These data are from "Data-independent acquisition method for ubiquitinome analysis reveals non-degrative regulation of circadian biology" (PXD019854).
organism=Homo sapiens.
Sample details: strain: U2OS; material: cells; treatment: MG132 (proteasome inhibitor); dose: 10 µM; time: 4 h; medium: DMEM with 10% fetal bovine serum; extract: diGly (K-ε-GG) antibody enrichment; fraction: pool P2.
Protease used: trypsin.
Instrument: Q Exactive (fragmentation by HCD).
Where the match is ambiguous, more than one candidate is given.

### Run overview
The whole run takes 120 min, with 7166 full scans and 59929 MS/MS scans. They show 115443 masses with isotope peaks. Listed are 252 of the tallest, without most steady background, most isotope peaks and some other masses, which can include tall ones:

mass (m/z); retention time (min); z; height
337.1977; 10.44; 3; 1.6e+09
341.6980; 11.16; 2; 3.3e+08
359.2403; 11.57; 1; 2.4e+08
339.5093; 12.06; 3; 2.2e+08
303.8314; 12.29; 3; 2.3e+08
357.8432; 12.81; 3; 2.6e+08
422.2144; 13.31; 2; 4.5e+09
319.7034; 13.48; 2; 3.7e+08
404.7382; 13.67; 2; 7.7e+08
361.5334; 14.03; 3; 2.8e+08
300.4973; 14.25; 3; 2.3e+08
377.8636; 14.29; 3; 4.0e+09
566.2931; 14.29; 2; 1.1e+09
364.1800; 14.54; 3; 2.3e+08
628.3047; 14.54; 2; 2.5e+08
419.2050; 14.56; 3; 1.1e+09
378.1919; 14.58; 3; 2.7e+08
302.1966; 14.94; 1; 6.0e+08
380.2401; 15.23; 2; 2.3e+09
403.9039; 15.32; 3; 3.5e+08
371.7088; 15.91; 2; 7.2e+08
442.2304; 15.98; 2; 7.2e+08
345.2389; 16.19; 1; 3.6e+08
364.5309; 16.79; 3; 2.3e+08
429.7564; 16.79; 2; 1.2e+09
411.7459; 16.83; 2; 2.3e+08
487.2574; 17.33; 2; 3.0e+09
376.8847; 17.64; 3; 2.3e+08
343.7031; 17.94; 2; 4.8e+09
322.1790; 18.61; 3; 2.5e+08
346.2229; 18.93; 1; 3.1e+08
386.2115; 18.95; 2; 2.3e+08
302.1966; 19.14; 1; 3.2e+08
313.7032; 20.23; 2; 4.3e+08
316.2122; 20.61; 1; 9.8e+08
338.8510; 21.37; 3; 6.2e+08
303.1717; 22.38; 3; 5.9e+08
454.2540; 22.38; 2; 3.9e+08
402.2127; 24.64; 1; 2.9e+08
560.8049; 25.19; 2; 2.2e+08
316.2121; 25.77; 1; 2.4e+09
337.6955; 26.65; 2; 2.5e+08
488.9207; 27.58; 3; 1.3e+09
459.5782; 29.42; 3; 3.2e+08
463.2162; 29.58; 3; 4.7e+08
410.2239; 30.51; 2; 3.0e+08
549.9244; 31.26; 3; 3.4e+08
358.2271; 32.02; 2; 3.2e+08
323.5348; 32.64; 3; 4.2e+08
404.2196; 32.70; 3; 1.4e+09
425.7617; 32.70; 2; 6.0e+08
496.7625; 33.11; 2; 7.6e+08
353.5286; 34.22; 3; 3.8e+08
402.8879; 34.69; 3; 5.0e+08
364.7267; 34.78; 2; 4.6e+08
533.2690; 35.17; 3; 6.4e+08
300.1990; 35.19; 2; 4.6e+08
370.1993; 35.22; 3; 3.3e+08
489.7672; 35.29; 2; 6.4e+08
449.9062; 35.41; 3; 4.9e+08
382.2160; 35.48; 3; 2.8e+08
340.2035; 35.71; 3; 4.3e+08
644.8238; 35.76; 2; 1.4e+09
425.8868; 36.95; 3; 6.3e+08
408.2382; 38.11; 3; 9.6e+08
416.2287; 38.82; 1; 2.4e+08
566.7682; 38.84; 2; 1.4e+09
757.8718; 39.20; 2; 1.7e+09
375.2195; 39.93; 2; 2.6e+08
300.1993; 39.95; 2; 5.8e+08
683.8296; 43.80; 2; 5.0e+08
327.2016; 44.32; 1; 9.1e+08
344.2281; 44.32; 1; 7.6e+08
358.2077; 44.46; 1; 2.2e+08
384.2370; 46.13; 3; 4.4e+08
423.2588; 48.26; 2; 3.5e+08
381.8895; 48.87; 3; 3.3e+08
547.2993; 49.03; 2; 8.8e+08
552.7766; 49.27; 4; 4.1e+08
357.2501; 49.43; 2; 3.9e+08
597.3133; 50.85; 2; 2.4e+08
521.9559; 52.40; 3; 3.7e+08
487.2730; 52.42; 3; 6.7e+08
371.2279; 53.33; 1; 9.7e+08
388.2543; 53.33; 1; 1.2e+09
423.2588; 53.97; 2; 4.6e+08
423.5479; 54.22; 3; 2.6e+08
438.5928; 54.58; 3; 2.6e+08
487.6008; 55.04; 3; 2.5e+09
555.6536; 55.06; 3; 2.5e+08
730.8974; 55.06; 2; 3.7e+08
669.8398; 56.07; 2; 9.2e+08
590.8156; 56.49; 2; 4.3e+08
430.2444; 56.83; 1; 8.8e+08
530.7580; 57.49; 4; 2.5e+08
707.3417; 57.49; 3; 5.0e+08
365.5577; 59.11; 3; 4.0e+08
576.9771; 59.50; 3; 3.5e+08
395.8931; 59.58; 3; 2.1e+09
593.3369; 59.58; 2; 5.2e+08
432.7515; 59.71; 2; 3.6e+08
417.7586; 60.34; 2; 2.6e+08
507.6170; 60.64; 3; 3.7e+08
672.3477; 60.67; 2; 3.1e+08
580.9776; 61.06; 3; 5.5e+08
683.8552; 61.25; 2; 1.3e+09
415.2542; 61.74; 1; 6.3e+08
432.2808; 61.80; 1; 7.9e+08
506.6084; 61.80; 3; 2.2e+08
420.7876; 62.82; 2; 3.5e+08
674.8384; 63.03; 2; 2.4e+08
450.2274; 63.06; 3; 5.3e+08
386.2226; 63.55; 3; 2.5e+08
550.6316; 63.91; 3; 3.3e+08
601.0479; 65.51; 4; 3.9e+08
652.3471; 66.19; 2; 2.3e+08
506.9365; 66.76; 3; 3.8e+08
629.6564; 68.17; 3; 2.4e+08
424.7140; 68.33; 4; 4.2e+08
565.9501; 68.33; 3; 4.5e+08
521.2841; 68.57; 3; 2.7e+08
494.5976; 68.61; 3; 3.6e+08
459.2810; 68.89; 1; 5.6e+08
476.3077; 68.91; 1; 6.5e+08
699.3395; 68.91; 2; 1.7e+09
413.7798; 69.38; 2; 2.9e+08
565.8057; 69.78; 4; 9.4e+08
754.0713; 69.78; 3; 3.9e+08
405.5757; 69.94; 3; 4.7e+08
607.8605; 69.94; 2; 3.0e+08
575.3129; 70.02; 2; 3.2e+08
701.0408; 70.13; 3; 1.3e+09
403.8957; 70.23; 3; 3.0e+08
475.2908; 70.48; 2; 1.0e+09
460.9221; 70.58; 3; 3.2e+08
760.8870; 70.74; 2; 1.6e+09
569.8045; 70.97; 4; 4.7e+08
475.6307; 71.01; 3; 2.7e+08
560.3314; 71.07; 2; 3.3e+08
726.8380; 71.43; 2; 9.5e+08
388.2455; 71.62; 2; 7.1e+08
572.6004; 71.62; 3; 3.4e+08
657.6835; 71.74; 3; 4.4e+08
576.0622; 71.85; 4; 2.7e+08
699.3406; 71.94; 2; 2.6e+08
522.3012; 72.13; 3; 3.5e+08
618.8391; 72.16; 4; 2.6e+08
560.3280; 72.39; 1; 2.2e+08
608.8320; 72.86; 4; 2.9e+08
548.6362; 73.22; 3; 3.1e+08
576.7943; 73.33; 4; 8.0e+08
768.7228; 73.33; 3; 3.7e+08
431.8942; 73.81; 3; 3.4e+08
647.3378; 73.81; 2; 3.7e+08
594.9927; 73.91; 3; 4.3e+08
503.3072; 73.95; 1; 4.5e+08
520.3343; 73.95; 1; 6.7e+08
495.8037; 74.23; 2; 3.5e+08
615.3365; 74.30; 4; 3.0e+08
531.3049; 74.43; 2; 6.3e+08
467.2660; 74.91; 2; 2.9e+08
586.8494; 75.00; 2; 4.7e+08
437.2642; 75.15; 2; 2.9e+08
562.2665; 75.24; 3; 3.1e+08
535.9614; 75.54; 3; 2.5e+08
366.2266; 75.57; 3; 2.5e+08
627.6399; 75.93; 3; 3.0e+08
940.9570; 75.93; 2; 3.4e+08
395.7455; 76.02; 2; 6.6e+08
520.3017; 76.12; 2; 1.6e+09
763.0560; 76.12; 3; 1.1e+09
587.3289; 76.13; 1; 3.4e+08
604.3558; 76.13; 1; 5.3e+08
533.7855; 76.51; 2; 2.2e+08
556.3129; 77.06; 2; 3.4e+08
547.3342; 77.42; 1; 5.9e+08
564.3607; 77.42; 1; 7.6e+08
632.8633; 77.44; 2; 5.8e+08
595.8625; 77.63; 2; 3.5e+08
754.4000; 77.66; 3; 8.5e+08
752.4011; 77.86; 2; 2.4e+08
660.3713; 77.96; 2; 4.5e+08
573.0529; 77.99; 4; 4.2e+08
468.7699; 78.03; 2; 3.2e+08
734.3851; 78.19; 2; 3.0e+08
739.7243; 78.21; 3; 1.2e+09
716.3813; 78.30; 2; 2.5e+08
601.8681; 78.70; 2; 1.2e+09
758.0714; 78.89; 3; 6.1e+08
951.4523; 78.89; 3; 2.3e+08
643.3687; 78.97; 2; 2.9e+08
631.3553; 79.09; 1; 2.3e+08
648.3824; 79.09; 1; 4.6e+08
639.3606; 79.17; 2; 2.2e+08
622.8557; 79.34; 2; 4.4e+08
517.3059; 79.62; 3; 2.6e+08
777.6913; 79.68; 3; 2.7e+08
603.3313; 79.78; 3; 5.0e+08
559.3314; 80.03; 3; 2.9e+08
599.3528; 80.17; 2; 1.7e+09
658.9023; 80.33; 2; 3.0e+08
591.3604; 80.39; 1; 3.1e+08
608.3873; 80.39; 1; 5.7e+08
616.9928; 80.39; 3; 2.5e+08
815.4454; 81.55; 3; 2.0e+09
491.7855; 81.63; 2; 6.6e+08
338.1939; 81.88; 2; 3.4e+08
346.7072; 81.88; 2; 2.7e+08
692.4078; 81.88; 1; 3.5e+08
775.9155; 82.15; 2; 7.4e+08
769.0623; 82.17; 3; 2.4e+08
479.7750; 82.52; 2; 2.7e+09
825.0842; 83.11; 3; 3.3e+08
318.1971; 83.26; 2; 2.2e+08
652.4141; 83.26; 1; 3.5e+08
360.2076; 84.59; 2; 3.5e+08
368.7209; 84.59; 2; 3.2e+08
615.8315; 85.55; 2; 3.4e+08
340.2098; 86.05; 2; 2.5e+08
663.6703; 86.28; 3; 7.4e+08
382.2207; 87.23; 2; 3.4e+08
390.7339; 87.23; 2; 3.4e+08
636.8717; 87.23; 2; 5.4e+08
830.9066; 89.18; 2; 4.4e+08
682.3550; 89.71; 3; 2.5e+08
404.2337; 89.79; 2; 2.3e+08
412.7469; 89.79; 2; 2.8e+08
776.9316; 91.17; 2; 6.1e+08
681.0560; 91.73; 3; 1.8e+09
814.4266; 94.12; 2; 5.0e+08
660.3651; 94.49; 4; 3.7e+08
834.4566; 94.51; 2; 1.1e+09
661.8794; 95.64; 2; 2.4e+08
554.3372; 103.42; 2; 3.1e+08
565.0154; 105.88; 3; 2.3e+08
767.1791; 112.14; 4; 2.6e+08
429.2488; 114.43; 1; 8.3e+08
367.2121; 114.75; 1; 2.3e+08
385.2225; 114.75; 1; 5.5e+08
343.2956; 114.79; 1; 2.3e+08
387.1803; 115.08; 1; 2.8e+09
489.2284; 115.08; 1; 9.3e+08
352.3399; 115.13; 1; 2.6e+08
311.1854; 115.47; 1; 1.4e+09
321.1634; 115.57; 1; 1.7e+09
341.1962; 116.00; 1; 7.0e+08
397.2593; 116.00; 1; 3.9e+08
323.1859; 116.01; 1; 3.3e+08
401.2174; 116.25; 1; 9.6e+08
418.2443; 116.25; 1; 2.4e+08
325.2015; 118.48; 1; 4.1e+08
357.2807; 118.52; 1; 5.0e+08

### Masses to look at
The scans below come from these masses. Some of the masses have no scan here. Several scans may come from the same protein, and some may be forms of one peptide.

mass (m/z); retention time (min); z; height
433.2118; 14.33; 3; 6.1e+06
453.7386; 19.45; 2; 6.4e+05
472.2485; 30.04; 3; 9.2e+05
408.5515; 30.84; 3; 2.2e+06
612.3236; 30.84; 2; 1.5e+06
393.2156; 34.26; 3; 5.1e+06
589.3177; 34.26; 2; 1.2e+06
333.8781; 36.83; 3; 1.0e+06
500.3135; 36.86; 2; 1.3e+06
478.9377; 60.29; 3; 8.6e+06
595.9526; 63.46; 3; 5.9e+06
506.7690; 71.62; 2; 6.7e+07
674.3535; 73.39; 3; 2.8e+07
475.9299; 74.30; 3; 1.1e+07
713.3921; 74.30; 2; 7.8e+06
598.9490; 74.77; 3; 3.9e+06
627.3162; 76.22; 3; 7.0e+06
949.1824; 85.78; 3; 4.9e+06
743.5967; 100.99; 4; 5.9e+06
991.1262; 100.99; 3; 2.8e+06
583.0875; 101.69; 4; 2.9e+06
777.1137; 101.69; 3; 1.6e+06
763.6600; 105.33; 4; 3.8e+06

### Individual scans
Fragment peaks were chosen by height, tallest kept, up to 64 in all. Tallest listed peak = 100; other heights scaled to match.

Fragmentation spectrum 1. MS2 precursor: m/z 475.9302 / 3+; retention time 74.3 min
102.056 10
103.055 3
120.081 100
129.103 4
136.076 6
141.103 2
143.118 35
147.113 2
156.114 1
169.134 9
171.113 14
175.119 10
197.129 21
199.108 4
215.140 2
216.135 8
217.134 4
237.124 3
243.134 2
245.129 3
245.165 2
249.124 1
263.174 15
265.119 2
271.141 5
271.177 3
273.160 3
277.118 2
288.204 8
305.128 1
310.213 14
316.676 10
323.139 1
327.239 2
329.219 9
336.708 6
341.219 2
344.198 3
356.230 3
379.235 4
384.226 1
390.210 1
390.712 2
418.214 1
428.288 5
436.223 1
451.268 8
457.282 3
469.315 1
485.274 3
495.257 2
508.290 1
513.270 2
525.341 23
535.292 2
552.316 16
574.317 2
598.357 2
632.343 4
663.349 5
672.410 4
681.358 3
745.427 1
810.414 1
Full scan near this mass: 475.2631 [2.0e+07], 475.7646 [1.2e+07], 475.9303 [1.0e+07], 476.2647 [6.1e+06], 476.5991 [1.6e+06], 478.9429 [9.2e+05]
Fragment matches: y1 +R (175.119); y2 +L (288.204); y3 +Y (451.268); y4 +T (552.316); y5 +E (681.358); b2 +IK[GG] (356.230); b3 +L (469.315); b4 +E (598.357); b5 +F (745.427); y2-NH3 (271.177); y4-NH3 (535.292); y5-H2O (663.349); y6-H2O (810.414); internal K[GG]LE (485.274); internal K[GG]LEF (632.343); imm(E) (102.056); imm(F) (120.081); imm(Y) (136.076)
Sequence: IK[GG]LEFETYLR
Probability: 0.99
Source protein: DNA repair protein complementing XP-C cells (XPC, Q01831)

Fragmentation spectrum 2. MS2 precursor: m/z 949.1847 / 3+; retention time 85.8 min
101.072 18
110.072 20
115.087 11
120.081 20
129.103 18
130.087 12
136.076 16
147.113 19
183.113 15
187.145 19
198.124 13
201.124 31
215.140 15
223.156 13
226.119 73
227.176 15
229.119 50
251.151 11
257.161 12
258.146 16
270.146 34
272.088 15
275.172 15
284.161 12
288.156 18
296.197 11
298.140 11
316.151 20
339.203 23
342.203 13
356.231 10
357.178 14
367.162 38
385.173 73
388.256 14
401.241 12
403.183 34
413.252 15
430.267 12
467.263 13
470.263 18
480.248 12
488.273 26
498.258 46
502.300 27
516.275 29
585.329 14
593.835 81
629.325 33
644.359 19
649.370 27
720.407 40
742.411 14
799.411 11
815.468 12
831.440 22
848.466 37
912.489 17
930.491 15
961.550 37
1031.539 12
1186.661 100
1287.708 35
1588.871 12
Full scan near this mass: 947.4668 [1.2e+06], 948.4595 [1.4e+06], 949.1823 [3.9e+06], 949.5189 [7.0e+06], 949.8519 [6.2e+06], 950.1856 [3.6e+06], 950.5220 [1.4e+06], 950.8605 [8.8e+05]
Fragment matches: y1 +K (147.113); y2 +Q (275.172); y3 +L (388.256); y4 +N (502.300); y5 +F (649.370); y6 +A (720.407); y7 +Q (848.466); y8 +I (961.550); y10 +PQ (1186.661); y10²⁺ (593.835); y11 +T (1287.708); y11²⁺ (644.359); y14 +STI (1588.871); b2 +LD (229.119); b3 +S (316.151); b4 +S (403.183); y1-H2O (129.103); y1-NH3 (130.087); y2-H2O (257.161); y2-NH3 (258.146); y7-NH3 (831.440); b3-H2O (298.140); b4-H2O (385.173); b5-H2O (498.258); a2 (201.124); a3 (288.156); internal TI-CO (187.145); internal PQ-CO (198.124); internal TI (215.140); internal PQ (226.119); internal II (227.176); internal PQI (339.203); internal K[GG]I (356.231); internal SSII (401.241); internal GK[GG]I (413.252); internal PQIQ (467.263); imm(Q) (101.072); imm(F) (120.081)
Sequence: LDSSIISEGK[GG]ISTITPQIQAFNLQK
Probability: 0.99
Source protein: Cell division cycle protein 27 homolog (CDC27, P30260)

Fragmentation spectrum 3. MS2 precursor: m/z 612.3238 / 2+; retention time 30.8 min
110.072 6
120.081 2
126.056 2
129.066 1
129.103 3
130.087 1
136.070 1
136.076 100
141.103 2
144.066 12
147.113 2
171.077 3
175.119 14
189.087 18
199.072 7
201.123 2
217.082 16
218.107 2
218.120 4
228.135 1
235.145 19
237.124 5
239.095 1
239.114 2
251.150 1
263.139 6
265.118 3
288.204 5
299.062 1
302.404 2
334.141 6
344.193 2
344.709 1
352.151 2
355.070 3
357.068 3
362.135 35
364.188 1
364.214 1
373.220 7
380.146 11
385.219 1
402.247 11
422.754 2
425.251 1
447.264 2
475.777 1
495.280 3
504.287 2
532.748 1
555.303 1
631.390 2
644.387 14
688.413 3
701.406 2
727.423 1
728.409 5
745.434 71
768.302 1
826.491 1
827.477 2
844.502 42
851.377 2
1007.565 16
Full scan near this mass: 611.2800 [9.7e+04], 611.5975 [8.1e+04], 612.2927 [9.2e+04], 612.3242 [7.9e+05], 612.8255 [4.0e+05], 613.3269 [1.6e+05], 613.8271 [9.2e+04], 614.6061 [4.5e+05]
Fragment matches: y1 +R (175.119); y2 +L (288.204); y3 +N (402.247); y4 +K[GG] (644.387); y5 +T (745.434); y5²⁺ (373.220); y6 +V (844.502); y6²⁺ (422.754); y7 +Y (1007.565); y7²⁺ (504.287); b2 +DT (217.082); b3 +Y (380.146); y3-NH3 (385.219); y5-H2O (727.423); y5-NH3 (728.409); y5-H2O²⁺ (364.214); y6-H2O (826.491); y6-NH3 (827.477); y7-H2O²⁺ (495.280); b2-H2O (199.072); b3-H2O (362.135); a2 (189.087); a3 (352.151); internal VT (201.123); internal NL (228.135); internal YV-CO (235.145); internal TY-CO (237.124); internal YV (263.139); internal TY (265.118); internal TK[GG] (344.193); internal TYV (364.188); imm(Y) (136.076)
Sequence: DTYVTK[GG]NLR
Probability: 0.99
Source protein: Hormonally up-regulated neu tumor-associated kinase (HUNK, P57058)

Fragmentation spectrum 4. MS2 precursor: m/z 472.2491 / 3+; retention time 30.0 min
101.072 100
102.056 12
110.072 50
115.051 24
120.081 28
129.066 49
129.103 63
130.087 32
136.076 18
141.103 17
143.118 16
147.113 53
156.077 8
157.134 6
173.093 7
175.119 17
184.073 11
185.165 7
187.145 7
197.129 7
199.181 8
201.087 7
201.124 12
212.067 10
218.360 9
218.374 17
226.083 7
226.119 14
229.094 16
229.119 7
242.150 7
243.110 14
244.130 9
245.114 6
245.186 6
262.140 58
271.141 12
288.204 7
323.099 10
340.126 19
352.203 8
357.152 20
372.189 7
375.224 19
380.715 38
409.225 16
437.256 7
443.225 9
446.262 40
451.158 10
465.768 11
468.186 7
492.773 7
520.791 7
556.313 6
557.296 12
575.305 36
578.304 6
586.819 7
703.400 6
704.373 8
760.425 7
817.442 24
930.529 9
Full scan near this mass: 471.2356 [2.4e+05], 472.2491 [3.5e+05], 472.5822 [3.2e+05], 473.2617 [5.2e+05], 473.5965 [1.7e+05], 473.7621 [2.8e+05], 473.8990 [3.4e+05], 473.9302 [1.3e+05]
Fragment matches: y1 +K (147.113); y2 +D (262.140); y3 +I (375.224); y4 +A (446.262); y5 +E (575.305); y6 +K[GG] (817.442); y6²⁺ (409.225); y7 +I (930.529); y7²⁺ (465.768); y9²⁺ +NQ (586.819); b2 +GA (129.066); b3 +N (243.110); b4 +N (357.152); y1-H2O (129.103); y1-NH3 (130.087); y2-H2O (244.130); y2-NH3 (245.114); y5-H2O (557.296); y8-H2O²⁺ (520.791); y9-NH3²⁺ (578.304); b3-NH3 (226.083); b4-NH3 (340.126); b5-NH3 (468.186); a2 (101.072); internal EA-CO (173.093); internal EA (201.087); internal ID-CO (201.124); internal NN (229.094); internal ID (229.119); internal QI (242.150); internal K[GG]E (372.189); internal K[GG]EA (443.225); internal IK[GG]EA (556.313); imm(E) (102.056)
Sequence: GANNQIK[GG]EAIDK
Probability: 0.99
Source protein: Cell division cycle protein 27 homolog (CDC27, P30260)

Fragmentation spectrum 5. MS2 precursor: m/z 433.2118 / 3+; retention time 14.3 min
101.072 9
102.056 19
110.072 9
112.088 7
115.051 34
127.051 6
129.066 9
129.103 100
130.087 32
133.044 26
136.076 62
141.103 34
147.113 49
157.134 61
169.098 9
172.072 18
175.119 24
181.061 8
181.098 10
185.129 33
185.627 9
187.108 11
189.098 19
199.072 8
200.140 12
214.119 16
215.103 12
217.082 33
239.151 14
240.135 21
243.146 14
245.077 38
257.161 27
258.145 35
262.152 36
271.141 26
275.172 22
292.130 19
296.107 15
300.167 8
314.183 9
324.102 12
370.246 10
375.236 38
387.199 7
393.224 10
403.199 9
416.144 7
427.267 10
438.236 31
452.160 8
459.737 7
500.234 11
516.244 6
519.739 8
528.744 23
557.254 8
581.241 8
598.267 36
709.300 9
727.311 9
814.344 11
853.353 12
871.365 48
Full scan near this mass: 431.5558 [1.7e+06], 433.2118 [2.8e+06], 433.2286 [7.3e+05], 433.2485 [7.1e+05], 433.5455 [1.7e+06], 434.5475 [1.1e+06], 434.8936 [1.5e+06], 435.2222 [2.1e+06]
Fragment matches: y1 +K (147.113); y2 +Q (275.172); y3 +Y (438.236); y4 +C[Carbamidomethyl] (598.267); y5 +E (727.311); y6 +S (814.344); y7 +G (871.365); y8²⁺ +K[GG] (557.254); b2 +LA (185.129); b3 +K[GG] (427.267); y1-H2O (129.103); y1-NH3 (130.087); y2-H2O (257.161); y2-NH3 (258.145); y4-NH3 (581.241); y5-H2O (709.300); y7-H2O (853.353); a2 (157.134); internal K[GG]GS (387.199); internal C[Carbamidomethyl]YQ (452.160); internal K[GG]GSE (516.244); imm(Q) (101.072); imm(E) (102.056); imm(C(cam)) (133.044); imm(Y) (136.076)
Sequence: LAK[GG]GSEC[Carbamidomethyl]YQK
Probability: 0.99
Source protein: Cell division cycle protein 27 homolog (CDC27, P30260)

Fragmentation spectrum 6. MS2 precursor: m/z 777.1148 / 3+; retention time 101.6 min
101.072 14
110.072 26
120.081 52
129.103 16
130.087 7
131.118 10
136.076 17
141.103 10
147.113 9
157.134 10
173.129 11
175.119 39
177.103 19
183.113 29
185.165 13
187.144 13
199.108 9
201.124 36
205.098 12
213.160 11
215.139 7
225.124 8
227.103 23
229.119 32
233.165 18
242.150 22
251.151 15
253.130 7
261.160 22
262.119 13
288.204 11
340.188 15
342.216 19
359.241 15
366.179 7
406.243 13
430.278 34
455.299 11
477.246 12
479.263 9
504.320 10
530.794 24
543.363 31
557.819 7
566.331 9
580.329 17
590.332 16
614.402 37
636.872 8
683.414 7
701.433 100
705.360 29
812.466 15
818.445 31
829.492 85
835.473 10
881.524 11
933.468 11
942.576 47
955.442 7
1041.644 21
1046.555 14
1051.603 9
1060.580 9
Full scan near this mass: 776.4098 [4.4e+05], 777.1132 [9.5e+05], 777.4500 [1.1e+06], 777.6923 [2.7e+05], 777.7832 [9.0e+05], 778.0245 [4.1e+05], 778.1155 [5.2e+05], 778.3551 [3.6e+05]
Fragment matches: y1 +R (175.119); y2 +I (288.204); y3 +A (359.241); y4 +A (430.278); y5 +L (543.363); y6 +A (614.402); y7 +S (701.433); y8 +Q (829.492); y9 +L (942.576); y10 +V (1041.644); y15²⁺ (881.524); b2 +LD (229.119); b6 (705.360); b7 +L (818.445); b8 +D (933.468); b9 +I (1046.555); y3-NH3 (342.216); y8-NH3 (812.466); y8-H2O²⁺ (406.243); a2 (201.124); internal VL-CO (185.165); internal PE-CO (199.108); internal VL (213.160); internal PE (227.103); internal LQ (242.150); internal LH (251.151); internal PEL (340.188); internal HLD (366.179); internal IK[GG]V (455.299); internal PELH (477.246); internal LHLD (479.263); internal PELHL (590.332); imm(Q) (101.072); imm(H) (110.072)
Sequence: LDPELHLDIK[GG]VLQSALAAIR
Probability: 0.99
Source protein: Interleukin enhancer-binding factor 2 (ILF2, Q12905)

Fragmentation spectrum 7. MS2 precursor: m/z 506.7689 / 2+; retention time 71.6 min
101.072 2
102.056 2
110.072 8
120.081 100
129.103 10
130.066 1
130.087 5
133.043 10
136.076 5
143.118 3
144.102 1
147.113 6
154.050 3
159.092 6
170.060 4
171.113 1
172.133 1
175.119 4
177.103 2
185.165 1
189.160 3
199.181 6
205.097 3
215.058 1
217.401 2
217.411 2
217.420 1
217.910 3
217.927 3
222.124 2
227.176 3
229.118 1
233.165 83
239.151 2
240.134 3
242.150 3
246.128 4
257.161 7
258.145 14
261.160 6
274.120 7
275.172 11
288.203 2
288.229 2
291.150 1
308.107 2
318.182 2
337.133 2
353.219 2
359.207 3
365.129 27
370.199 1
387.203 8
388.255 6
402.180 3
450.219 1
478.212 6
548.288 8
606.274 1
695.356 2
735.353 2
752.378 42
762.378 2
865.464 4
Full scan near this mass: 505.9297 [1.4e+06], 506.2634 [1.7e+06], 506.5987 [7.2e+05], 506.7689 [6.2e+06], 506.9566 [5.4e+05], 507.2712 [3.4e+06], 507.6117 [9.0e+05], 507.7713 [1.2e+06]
Fragment matches: y1 +K (147.113); y2 +Q (275.172); y3 +I (388.255); y4 +C[Carbamidomethyl] (548.288); y5 +F (695.356); y6 +G (752.378); y7 +I (865.464); b2 +FI (261.160); b3 +G (318.182); y1-H2O (129.103); y1-NH3 (130.087); y2-H2O (257.161); y2-NH3 (258.145); y6-NH3 (735.353); a2 (233.165); internal IG-CO (143.118); internal IG (171.113); internal GF-CO (177.103); internal GF (205.097); internal IQ (242.150); internal C[Carbamidomethyl]I-CO (246.128); internal C[Carbamidomethyl]I (274.120); internal FC[Carbamidomethyl] (308.107); internal GFC[Carbamidomethyl] (365.129); internal C[Carbamidomethyl]IQ (402.180); internal IGFC[Carbamidomethyl] (478.212); imm(Q) (101.072); imm(F) (120.081); imm(C(cam)) (133.043)
Sequence: FIGFC[Carbamidomethyl]IQK
Probability: 0.99
Source protein: UDP-N-acetylhexosamine pyrophosphorylase (UAP1, Q16222)

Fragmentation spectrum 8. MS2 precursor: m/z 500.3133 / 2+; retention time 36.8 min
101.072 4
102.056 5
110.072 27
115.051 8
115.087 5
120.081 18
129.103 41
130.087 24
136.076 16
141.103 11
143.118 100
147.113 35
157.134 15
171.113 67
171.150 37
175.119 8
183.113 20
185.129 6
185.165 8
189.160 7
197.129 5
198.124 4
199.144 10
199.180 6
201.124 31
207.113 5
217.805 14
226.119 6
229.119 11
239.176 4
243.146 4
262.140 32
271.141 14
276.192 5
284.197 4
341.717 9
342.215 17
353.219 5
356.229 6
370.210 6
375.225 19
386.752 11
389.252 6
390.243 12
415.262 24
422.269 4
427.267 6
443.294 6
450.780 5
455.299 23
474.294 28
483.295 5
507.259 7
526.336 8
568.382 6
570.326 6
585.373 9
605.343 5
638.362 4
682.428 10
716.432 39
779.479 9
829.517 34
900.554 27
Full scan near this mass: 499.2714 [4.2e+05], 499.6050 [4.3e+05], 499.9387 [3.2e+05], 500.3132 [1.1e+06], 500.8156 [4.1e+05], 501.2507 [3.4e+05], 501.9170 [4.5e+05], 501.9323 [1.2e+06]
Fragment matches: y1 +K (147.113); y2 +D (262.140); y3 +I (375.225); y4 +V (474.294); y5 +K[GG] (716.432); y6 +I (829.517); y6²⁺ (415.262); y7 +A (900.554); y7²⁺ (450.780); b2 +VA (171.113); b3 +I (284.197); b4 +K[GG] (526.336); b7²⁺ +VID (427.267); y1-H2O (129.103); y1-NH3 (130.087); a2 (143.118); internal AI-CO (157.134); internal AI (185.129); internal ID-CO (201.124); internal ID (229.119); internal K[GG]V (342.215); internal IK[GG] (356.229); internal IK[GG]V (455.299); internal IK[GG]VI (568.382); internal K[GG]VID (570.326)
Sequence: VAIK[GG]VIDK
Probability: 0.99
Source protein: Hormonally up-regulated neu tumor-associated kinase (HUNK, P57058) (or a close relative)

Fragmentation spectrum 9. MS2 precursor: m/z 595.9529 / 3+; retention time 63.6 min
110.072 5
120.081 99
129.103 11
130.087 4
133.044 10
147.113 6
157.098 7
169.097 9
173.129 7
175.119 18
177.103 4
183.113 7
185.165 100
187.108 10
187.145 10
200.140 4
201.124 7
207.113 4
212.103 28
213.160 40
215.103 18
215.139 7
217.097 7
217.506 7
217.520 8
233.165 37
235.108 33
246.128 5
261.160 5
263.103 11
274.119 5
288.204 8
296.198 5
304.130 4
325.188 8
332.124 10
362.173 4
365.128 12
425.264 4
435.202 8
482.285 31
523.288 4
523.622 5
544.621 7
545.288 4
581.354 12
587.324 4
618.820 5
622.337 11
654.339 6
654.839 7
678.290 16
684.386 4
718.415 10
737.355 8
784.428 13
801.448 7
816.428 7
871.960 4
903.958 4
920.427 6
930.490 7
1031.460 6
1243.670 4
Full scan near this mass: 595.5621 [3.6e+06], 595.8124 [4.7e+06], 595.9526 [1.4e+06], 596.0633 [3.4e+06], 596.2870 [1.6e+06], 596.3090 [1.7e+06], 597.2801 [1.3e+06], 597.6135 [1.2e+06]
Fragment matches: y1 +K (147.113); y4 +C[Carbamidomethyl]GA (435.202); y7 +GAD (678.290); y8 +K[GG] (920.427); b2 +FI (261.160); b10²⁺ (618.820); y1-H2O (129.103); y1-NH3 (130.087); y2-H2O (200.140); y2-NH3 (201.124); y9-NH3 (1031.460); a2 (233.165); internal GFC[Carbamidomethyl] (365.128); imm(F) (120.081); imm(C(cam)) (133.044)
Sequence: FIGFC[Carbamidomethyl]IQK[GG]GADC[Carbamidomethyl]GAK
Probability: 0.90
Source protein: UDP-N-acetylhexosamine pyrophosphorylase (UAP1, Q16222)

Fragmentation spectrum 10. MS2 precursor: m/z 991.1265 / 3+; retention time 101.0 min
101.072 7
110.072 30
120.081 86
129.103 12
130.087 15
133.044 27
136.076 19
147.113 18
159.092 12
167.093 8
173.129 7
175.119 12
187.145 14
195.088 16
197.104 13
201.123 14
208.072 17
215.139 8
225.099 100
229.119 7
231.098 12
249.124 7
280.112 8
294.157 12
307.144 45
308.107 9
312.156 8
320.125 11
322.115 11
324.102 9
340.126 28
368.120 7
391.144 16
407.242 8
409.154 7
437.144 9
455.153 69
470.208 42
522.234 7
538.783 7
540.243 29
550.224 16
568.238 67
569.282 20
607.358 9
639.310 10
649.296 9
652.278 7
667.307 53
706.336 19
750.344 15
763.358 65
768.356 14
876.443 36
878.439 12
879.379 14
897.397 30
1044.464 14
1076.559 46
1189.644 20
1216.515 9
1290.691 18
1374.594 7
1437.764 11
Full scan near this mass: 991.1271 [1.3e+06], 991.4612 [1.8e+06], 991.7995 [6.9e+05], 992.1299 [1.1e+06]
Fragment matches: y1 +K (147.113); y2 +C[Carbamidomethyl] (307.144); y3 +Y (470.208); y4 +V (569.282); y5 +H (706.336); y6 +G (763.358); y7 +L (876.443); y9 +SL (1076.559); y9²⁺ (538.783); y10 +L (1189.644); y11 +T (1290.691); y12 +F (1437.764); y15²⁺ +SAC[Carbamidomethyl] (878.439); b2 +SH (225.099); b3 +D (340.126); b4 +D (455.153); b5 +I (568.238); b6 +V (667.307); b7 +T (768.356); b8 +E (897.397); b9 +F (1044.464); b11 +GD (1216.515); b12²⁺ +S (652.278); b13 +A (1374.594); y1-H2O (129.103); y1-NH3 (130.087); b3-H2O (322.115); b4-H2O (437.144); b5-H2O (550.224); b6-H2O (649.296); b7-H2O (750.344); b8-H2O (879.379); a2 (197.104); a5 (540.243); a6 (639.310); internal GH-CO (167.093); internal VT-CO (173.129); internal TL-CO (187.145); internal GH (195.088); internal VT (201.123); internal TL (215.139); internal DI (229.119); internal TE (231.098); internal FT (249.124); internal C[Carbamidomethyl]F-CO (280.112); internal GHV (294.157); internal C[Carbamidomethyl]F (308.107); internal FGD (320.125); internal YC[Carbamidomethyl] (324.102); internal HDD (368.120); internal C[Carbamidomethyl]FT-H2O (391.144); internal LGHV (407.242); internal C[Carbamidomethyl]FT (409.154); imm(H) (110.072); imm(F) (120.081); imm(C(cam)) (133.044); imm(Y) (136.076)
Sequence: SHDDIVTEFGDSAC[Carbamidomethyl]FTLSLLGHVYC[Carbamidomethyl]K
Probability: 0.99
Source protein: Cell division cycle protein 27 homolog (CDC27, P30260)

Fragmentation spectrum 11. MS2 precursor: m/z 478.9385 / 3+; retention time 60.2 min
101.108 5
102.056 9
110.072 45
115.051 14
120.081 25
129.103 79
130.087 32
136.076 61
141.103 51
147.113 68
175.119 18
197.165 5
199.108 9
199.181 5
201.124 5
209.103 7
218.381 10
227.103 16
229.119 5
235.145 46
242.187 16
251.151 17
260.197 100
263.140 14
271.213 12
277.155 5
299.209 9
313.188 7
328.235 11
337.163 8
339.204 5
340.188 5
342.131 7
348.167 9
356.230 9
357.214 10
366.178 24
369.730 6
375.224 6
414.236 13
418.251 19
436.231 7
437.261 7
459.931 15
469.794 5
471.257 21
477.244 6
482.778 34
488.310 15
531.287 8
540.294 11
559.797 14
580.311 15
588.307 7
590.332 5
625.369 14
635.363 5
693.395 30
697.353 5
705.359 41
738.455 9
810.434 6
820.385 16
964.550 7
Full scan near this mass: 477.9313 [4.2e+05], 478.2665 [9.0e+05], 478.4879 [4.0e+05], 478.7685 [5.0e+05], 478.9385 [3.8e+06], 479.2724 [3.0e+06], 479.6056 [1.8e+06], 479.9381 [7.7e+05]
Fragment matches: y1 +K (147.113); y2 +I (260.197); y3 +D (375.224); y4 +L (488.310); y5 +H (625.369); y5²⁺ (313.188); y6 +L (738.455); y6²⁺ (369.730); y8 +PE (964.550); y8²⁺ (482.778); y9²⁺ +D (540.294); b2 +K[GG]L (356.230); b3 +D (471.257); b5 +PE (697.353); b6 +L (810.434); b9²⁺ +HLD (588.307); y1-H2O (129.103); y1-NH3 (130.087); y2-H2O (242.187); y3-H2O (357.214); y9-H2O²⁺ (531.287); b2-NH3 (339.204); a2 (328.235); internal PEL (340.188); internal DPE (342.131); internal HLD (366.178); internal PELH (477.244); internal PELHL (590.332); internal PELHLD (705.359); imm(K) (101.108); imm(E) (102.056); imm(H) (110.072)
Sequence: K[GG]LDPELHLDIK
Probability: 0.99
Source protein: Interleukin enhancer-binding factor 2 (ILF2, Q12905)

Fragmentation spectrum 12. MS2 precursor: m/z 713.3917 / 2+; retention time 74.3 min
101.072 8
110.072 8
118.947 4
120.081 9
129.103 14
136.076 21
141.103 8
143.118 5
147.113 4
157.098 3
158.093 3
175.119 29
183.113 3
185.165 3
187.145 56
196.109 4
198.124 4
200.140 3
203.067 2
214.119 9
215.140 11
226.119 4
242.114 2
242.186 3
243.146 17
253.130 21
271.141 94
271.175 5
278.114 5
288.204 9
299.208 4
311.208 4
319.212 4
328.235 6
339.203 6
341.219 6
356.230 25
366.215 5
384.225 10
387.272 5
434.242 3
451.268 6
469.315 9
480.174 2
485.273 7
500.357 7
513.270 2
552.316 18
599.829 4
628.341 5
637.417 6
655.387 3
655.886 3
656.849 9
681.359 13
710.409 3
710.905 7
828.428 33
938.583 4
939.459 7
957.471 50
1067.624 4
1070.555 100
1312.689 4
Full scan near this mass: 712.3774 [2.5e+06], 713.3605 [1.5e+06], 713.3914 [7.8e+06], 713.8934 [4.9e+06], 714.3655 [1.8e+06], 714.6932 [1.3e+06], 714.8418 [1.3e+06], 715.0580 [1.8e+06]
Same neutral mass as scan 1, in a different charge state and at about the same time. The peaks in common include that scan's b2, b3, y1, y2, y3, y4 and y5.
Fragment matches: y1 +R (175.119); y2 +L (288.204); y3 +Y (451.268); y4 +T (552.316); y5 +E (681.359); y6 +F (828.428); y7 +E (957.471); y8 +L (1070.555); y9 +K[GG] (1312.689); y9²⁺ (656.849); b2 +IK[GG] (356.230); b3 +L (469.315); y1-NH3 (158.093); y2-NH3 (271.175); y3-NH3 (434.242); y7-H2O (939.459); b2-NH3 (339.203); a2 (328.235); internal K[GG]LE (485.273); imm(F) (120.081); imm(Y) (136.076)
Sequence: IK[GG]LEFETYLR
Probability: 0.99
Source protein: DNA repair protein complementing XP-C cells (XPC, Q01831)

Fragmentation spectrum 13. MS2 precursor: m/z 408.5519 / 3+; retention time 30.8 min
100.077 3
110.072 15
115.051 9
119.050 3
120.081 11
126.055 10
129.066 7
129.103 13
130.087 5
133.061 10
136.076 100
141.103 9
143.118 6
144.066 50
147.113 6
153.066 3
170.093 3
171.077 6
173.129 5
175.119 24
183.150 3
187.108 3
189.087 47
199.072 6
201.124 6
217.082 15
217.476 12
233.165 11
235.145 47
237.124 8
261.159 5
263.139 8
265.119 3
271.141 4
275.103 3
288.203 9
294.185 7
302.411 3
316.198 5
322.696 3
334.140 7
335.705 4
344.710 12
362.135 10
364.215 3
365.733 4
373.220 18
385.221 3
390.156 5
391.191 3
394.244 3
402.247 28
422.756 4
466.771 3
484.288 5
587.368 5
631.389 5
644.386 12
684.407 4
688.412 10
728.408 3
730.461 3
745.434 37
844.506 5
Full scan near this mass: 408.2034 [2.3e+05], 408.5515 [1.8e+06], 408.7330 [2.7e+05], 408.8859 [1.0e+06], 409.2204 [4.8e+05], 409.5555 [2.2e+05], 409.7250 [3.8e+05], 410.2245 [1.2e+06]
The same neutral mass as scan 3, in a different charge state and at about the same time. Shared peaks include scan 3's y1, y2, y3, y4, y5, y5²⁺, y6 and y6²⁺.
Fragment matches: y1 +R (175.119); y2 +L (288.203); y3 +N (402.247); y4 +K[GG] (644.386); y4²⁺ (322.696); y5 +T (745.434); y5²⁺ (373.220); y6 +V (844.506); y6²⁺ (422.756); b2 +DT (217.082); y3-NH3 (385.221); y5-NH3 (728.408); y5-H2O²⁺ (364.215); b2-H2O (199.072); b3-H2O (362.135); a2 (189.087); internal VT-CO (173.129); internal VT (201.124); internal YV-CO (235.145); internal TY-CO (237.124); internal YV (263.139); internal TY (265.119); imm(Y) (136.076)
Sequence: DTYVTK[GG]NLR
Probability: 0.99
Source protein: Hormonally up-regulated neu tumor-associated kinase (HUNK, P57058)

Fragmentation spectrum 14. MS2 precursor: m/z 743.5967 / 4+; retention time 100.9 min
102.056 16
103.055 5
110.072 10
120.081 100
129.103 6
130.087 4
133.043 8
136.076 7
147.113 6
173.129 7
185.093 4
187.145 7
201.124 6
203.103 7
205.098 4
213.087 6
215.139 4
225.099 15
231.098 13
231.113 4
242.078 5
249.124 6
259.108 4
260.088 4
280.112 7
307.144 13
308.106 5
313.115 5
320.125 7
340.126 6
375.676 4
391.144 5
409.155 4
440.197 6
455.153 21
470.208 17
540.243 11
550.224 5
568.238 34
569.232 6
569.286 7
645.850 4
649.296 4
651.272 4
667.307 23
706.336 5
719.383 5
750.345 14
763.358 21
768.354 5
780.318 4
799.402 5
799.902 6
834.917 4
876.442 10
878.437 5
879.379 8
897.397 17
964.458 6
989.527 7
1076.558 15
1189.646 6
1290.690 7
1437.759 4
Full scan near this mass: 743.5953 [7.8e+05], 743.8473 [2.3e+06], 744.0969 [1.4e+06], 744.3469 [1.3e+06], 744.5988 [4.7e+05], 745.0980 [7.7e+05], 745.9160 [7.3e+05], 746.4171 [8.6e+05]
The same neutral mass as scan 10, at another charge and at about the same time. The peaks in common include scan 10's y5, y6, y7, y9, y10, y11, y12 and y15²⁺.
Fragment matches: y1 +K (147.113); y2 +C[Carbamidomethyl] (307.144); y3 +Y (470.208); y5 +HV (706.336); y6 +G (763.358); y7 +L (876.442); y8 +L (989.527); y9 +S (1076.558); y10 +L (1189.646); y11 +T (1290.690); y11²⁺ (645.850); y12 +F (1437.759); y12²⁺ (719.383); y13²⁺ +C[Carbamidomethyl] (799.402); y14²⁺ +A (834.917); y15²⁺ +S (878.437); y17²⁺ +GD (964.458); b2 +SH (225.099); b3 +D (340.126); b4 +D (455.153); b5 +I (568.238); b6 +V (667.307); b7 +T (768.354); b8 +E (897.397); y1-H2O (129.103); y1-NH3 (130.087); b5-H2O (550.224); b6-H2O (649.296); b7-H2O (750.345); b7-H2O²⁺ (375.676); b8-H2O (879.379); b8-H2O²⁺ (440.197); a5 (540.243); internal VT-CO (173.129); internal TL-CO (187.145); internal VT (201.124); internal TE-CO (203.103); internal FG (205.098); internal TE-H2O (213.087); internal TL (215.139); internal TE (231.098); internal FT-H2O (231.113); internal GDS-H2O (242.078); internal FT (249.124); internal GDS (260.088); internal C[Carbamidomethyl]F-CO (280.112); internal C[Carbamidomethyl]F (308.106); internal FGD (320.125); internal C[Carbamidomethyl]FT-H2O (391.144); internal C[Carbamidomethyl]FT (409.155); imm(E) (102.056); imm(H) (110.072); imm(F) (120.081); imm(C(cam)) (133.043); imm(Y) (136.076); y13²⁺ isotope (799.902)
Sequence: SHDDIVTEFGDSAC[Carbamidomethyl]FTLSLLGHVYC[Carbamidomethyl]K
Probability: 0.99
Source protein: Cell division cycle protein 27 homolog (CDC27, P30260)

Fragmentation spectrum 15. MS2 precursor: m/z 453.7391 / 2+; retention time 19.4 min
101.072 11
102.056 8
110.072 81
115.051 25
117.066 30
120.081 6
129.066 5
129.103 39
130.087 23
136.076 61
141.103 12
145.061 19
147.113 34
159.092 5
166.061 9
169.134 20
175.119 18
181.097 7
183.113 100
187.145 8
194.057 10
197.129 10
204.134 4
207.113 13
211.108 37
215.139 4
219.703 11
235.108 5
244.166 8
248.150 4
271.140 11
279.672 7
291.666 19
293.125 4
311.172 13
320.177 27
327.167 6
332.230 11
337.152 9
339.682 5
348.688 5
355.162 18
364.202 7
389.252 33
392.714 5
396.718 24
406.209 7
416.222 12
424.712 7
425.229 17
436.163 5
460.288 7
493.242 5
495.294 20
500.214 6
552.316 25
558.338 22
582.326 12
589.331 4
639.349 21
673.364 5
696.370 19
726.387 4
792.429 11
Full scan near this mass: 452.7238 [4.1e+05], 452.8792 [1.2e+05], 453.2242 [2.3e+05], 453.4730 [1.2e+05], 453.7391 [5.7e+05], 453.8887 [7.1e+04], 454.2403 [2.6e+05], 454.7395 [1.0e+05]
Fragment matches: y1 +K (147.113); y2 +K[GG] (389.252); y3 +Y (552.316); y4 +S (639.349); y4²⁺ (320.177); y5 +G (696.370); y5²⁺ (348.688); b2 +[Gln->pyro-Glu]-QV (211.108); b4 +GS (355.162); y1-H2O (129.103); y1-NH3 (130.087); y4-H2O²⁺ (311.172); y5-H2O²⁺ (339.682); b4-H2O (337.152); b5-H2O (500.214); a2 (183.113); a4 (327.167); internal GS-CO (117.066); internal GS (145.061); internal YK[GG] (406.209); internal SYK[GG] (493.242); imm(Q) (101.072); imm(Y) (136.076)
Sequence: [Gln->pyro-Glu]-QVGSYK[GG]K
Probability: 0.99
Source protein: Interleukin enhancer-binding factor 2 (ILF2, Q12905)

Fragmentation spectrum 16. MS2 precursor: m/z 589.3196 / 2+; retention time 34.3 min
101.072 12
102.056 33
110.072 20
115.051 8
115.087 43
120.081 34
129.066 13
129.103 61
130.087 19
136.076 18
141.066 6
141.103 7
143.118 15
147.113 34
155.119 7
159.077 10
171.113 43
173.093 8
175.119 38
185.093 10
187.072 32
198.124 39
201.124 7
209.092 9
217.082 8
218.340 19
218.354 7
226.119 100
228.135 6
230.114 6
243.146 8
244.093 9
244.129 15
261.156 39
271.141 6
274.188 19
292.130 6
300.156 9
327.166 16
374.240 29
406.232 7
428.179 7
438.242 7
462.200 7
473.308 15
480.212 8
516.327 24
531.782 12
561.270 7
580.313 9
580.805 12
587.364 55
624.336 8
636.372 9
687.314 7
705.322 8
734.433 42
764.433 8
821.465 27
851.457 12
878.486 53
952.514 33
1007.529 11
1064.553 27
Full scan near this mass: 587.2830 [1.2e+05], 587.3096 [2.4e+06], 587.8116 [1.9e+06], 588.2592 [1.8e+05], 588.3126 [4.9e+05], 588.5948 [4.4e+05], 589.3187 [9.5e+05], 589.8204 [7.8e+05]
Fragment matches: y1 +R (175.119); y2 +V (274.188); y3 +K[GG] (516.327); y4 +A (587.364); y5 +F (734.433); y6 +S (821.465); y7 +G (878.486); y8 +E (1007.529); y9 +G (1064.553); b2 +LG (171.113); b3 +E (300.156); a2 (143.118); prec-H2O²⁺ (580.313); prec-NH3²⁺ (580.805); internal GEG (244.093); internal GSF (292.130); imm(E) (102.056); imm(F) (120.081)
Sequence: LGEGSFAK[GG]VR
Probability: 0.99
Source protein: Hormonally up-regulated neu tumor-associated kinase (HUNK, P57058)

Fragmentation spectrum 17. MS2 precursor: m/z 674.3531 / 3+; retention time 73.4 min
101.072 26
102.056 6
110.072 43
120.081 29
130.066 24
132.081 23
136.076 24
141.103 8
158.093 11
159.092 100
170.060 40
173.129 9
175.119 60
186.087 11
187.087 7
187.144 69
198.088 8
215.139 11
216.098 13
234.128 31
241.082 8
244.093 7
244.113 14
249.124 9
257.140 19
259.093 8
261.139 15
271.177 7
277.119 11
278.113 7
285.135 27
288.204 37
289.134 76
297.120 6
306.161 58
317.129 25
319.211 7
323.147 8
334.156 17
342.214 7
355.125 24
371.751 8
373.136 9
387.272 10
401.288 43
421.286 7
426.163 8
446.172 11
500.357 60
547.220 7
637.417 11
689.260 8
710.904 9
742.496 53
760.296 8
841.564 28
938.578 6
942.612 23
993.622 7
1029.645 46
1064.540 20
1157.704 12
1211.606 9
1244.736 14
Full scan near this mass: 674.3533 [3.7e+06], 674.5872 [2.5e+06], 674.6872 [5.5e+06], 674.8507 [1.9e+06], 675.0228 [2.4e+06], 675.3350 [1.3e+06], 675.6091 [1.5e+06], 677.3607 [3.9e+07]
Fragment matches: y1 +R (175.119); y2 +I (288.204); y3 +L (401.288); y4 +V (500.357); y5 +K[GG] (742.496); y5²⁺ (371.751); y6 +V (841.564); y6²⁺ (421.286); y7 +T (942.612); y8 +S (1029.645); y9 +Q (1157.704); y10 +S (1244.736); b2 +WF (334.156); y1-NH3 (158.093); y2-NH3 (271.177); b5-NH3 (689.260); b6-NH3 (760.296); a2 (306.161); internal NA (186.087); internal SQ-H2O (198.088); internal SQ (216.098); internal EE-H2O (241.082); internal EN (244.093); internal FE-CO (249.124); internal EE (259.093); internal FE (277.119); internal VK[GG] (342.214); internal EEN-H2O (355.125); internal EEN (373.136); imm(Q) (101.072); imm(E) (102.056); imm(F) (120.081); imm(W) (159.092)
Sequence: WFEENASQSTVK[GG]VLIR
Probability: 0.99
Source protein: Interleukin enhancer-binding factor 2 (ILF2, Q12905)

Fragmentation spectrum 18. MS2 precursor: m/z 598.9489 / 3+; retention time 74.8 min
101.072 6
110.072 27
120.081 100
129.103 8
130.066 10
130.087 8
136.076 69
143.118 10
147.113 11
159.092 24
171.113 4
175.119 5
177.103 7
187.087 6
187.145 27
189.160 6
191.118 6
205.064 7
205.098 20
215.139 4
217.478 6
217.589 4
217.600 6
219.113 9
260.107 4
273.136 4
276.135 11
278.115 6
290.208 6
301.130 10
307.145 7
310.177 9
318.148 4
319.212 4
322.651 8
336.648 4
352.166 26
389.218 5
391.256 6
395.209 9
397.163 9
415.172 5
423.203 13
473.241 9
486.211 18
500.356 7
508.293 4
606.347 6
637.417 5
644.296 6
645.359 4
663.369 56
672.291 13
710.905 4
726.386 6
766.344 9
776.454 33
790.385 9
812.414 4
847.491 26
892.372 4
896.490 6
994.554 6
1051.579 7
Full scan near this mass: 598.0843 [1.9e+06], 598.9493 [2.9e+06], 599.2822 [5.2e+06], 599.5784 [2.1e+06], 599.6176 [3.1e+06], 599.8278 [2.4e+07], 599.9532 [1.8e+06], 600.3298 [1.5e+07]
Fragment matches: y1 +K (147.113); y2 +Y (310.177); y3 +Y (473.241); y6 +GM[Oxidation]I (790.385); b2 +HY (301.130); b3 +N (415.172); b4 +A (486.211); b5 +W (672.291); b5²⁺ (336.648); b7 +YG (892.372); y1-H2O (129.103); y1-NH3 (130.087); y6-CH4SO (726.386); y8-CH4SO (896.490); b3-H2O (397.163); a2 (273.136); a5 (644.296); internal LGM[Oxidation] (318.148); imm(H) (110.072); imm(Y) (136.076); imm(W) (159.092)
Sequence: HYNAWYGLGM[Oxidation]IYYK
Probability: 0.99
Source protein: Cell division cycle protein 27 homolog (CDC27, P30260)

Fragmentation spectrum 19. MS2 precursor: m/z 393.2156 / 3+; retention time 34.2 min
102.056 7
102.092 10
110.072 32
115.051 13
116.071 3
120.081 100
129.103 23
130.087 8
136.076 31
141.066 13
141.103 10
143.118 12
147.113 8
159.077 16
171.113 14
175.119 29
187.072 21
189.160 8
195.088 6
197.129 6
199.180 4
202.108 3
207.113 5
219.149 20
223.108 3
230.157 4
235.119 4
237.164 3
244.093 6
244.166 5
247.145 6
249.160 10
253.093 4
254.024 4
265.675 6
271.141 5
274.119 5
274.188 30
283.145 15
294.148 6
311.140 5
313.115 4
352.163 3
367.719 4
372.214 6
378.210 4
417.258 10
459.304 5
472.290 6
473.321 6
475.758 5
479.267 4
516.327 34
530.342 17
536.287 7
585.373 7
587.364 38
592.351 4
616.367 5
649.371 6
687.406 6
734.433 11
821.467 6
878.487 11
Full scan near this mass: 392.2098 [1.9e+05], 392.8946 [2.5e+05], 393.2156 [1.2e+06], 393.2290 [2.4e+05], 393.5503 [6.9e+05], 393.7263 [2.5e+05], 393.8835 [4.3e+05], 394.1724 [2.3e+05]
Same neutral mass as scan 16, at another charge and at about the same time. Recurring here: scan 16's b2, y1, y2, y3, y4, y5, y6 and y7.
Fragment matches: y1 +R (175.119); y2 +V (274.188); y3 +K[GG] (516.327); y4 +A (587.364); y5 +F (734.433); y5²⁺ (367.719); y6 +S (821.467); y7 +G (878.487); b2 +LG (171.113); a2 (143.118); internal GEG (244.093); imm(E) (102.056); imm(F) (120.081)
Sequence: LGEGSFAK[GG]VR
Probability: 0.99
Source protein: Hormonally up-regulated neu tumor-associated kinase (HUNK, P57058)

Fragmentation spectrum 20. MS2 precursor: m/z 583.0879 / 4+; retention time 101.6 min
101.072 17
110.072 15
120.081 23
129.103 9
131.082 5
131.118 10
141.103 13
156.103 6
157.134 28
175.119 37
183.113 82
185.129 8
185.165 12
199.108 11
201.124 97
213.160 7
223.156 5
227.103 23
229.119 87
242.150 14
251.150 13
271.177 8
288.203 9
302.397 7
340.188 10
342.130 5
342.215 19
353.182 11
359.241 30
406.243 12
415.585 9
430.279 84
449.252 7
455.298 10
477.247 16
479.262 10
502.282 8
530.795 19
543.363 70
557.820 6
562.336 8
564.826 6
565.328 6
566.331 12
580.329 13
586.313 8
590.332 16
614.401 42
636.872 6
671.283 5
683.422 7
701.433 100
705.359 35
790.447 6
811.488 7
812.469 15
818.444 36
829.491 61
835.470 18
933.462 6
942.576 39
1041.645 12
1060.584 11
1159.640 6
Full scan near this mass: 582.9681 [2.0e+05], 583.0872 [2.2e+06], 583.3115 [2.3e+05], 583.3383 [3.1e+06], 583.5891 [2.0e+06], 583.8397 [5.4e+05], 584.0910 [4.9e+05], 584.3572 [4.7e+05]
Same neutral mass as scan 6, in a different charge state and at about the same time. Recurring here: scan 6's y3, y4, y5, y6, y7, y8, y9 and y10.
Fragment matches: y1 +R (175.119); y2 +I (288.203); y3 +A (359.241); y4 +A (430.279); y5 +L (543.363); y6 +A (614.401); y7 +S (701.433); y8 +Q (829.491); y9 +L (942.576); y10 +V (1041.645); b2 +LD (229.119); b6 (705.359); b6²⁺ (353.182); b7 +L (818.444); b8 +D (933.462); y2-NH3 (271.177); y3-NH3 (342.215); y7-H2O (683.422); y8-H2O (811.488); y8-NH3 (812.469); y8-H2O²⁺ (406.243); a2 (201.124); a7 (790.447); internal AL-CO (157.134); internal AL (185.129); internal VL-CO (185.165); internal PE-CO (199.108); internal VL (213.160); internal LH-CO (223.156); internal PE (227.103); internal LQ (242.150); internal LH (251.150); internal PEL (340.188); internal DPE (342.130); internal IK[GG]V (455.298); internal PELH (477.247); internal LHLD (479.262); internal PELHL (590.332); imm(Q) (101.072); imm(H) (110.072)
Sequence: LDPELHLDIK[GG]VLQSALAAIR
Probability: 0.99
Source protein: Interleukin enhancer-binding factor 2 (ILF2, Q12905)

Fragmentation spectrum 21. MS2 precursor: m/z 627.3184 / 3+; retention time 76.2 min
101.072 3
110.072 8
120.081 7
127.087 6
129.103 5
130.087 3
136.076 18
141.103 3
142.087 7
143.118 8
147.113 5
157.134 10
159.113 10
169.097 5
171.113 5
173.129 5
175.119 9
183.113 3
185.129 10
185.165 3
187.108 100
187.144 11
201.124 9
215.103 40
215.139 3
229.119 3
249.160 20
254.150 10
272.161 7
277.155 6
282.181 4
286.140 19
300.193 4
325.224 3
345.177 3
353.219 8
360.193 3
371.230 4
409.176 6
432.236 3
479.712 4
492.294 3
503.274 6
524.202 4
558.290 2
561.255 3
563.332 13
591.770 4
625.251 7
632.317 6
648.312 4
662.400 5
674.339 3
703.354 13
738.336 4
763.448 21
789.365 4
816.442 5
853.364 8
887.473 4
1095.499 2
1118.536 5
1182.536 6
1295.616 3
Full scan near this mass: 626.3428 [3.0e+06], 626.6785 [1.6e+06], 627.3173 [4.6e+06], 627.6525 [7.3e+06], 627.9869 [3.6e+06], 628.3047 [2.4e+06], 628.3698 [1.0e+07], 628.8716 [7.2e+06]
Fragment matches: y1 +K (147.113); y3 +M[Oxidation]D (409.176); y4 +D (524.202); y5 +T (625.251); y6 +L (738.336); y7 +D (853.364); y8 +K[GG] (1095.499); y9 +S (1182.536); y9²⁺ (591.770); y10 +L (1295.616); y10²⁺ (648.312); b2 +DV (215.103); b3 +A (286.140); y1-H2O (129.103); y1-NH3 (130.087); y3-CH4SO (345.177); y5-CH4SO (561.255); y6-CH4SO (674.339); y7-CH4SO (789.365); y9-CH4SO (1118.536); a2 (187.108); internal AL-CO (157.134); internal LS-CO (173.129); internal LS-H2O (183.113); internal AL (185.129); internal LT-CO (187.144); internal LS (201.124); internal LT (215.139); internal DL (229.119); internal ALS-H2O (254.150); internal ALS (272.161); internal LSV-H2O (282.181); internal LSV (300.193); internal VALS (371.230); internal LSK[GG]D (558.290)
Sequence: DVALSVLSK[GG]DLTDM[Oxidation]DK
Probability: 0.99
Source protein: Cell division cycle protein 27 homolog (CDC27, P30260)
Likely co-fragmented peptide: AVC[Carbamidomethyl]M[Oxidation]LSNTTAIAEAWAR [z=3] - b2 (171.113); y1 (175.119); y3 (432.236); y4 (503.274); y5 (632.317); y6 (703.354); y7 (816.442); y8 (887.473)

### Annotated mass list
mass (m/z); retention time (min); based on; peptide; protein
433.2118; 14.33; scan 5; LAK[GG]GSEC[Carbamidomethyl]YQK; CDC27
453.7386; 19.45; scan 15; [Gln->pyro-Glu]-QVGSYK[GG]K; ILF2
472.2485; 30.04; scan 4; GANNQIK[GG]EAIDK; CDC27
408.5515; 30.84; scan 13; DTYVTK[GG]NLR; HUNK
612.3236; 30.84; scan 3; DTYVTK[GG]NLR; HUNK
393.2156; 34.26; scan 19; LGEGSFAK[GG]VR; HUNK
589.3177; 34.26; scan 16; LGEGSFAK[GG]VR; HUNK
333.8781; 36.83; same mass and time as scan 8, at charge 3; VAIK[GG]VIDK; HUNK (or a close relative)
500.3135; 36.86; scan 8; VAIK[GG]VIDK; HUNK (or a close relative)
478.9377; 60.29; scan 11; K[GG]LDPELHLDIK; ILF2
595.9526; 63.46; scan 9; FIGFC[Carbamidomethyl]IQK[GG]GADC[Carbamidomethyl]GAK; UAP1
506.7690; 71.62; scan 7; FIGFC[Carbamidomethyl]IQK; UAP1
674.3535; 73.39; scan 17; WFEENASQSTVK[GG]VLIR; ILF2
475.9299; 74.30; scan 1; IK[GG]LEFETYLR; XPC
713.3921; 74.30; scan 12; IK[GG]LEFETYLR; XPC
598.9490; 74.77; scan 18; HYNAWYGLGM[Oxidation]IYYK; CDC27
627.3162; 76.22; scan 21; DVALSVLSK[GG]DLTDM[Oxidation]DK; CDC27
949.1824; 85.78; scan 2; LDSSIISEGK[GG]ISTITPQIQAFNLQK; CDC27
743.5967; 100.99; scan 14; SHDDIVTEFGDSAC[Carbamidomethyl]FTLSLLGHVYC[Carbamidomethyl]K; CDC27
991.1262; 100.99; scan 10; SHDDIVTEFGDSAC[Carbamidomethyl]FTLSLLGHVYC[Carbamidomethyl]K; CDC27
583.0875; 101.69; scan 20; LDPELHLDIK[GG]VLQSALAAIR; ILF2
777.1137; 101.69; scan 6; LDPELHLDIK[GG]VLQSALAAIR; ILF2
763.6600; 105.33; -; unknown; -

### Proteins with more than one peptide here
- Scans 2, 4, 5, 10, 14, 18 and 21: 6 peptides of Cell division cycle protein 27 homolog (CDC27, P30260). These scans cover residues 102-127, 131-140, 432-456, 549-564, 634-647 and 770-781 of its 824 residues.
- Scans 3, 8, 13, 16 and 19: 3 peptides of Hormonally up-regulated neu tumor-associated kinase (HUNK, P57058). These scans cover residues 68-77, 88-95 and 101-109 of its 714 residues. 1 of the peptides could also come from a close relative.
- Scans 6, 11, 15, 17 and 20: 4 peptides of Interleukin enhancer-binding factor 2 (ILF2, Q12905). These scans cover residues 104-110, 186-206 and 210-225 of its 390 residues.
- Scans 7 and 9: 2 peptides of UDP-N-acetylhexosamine pyrophosphorylase (UAP1, Q16222). These scans cover residues 264-278 of its 522 residues.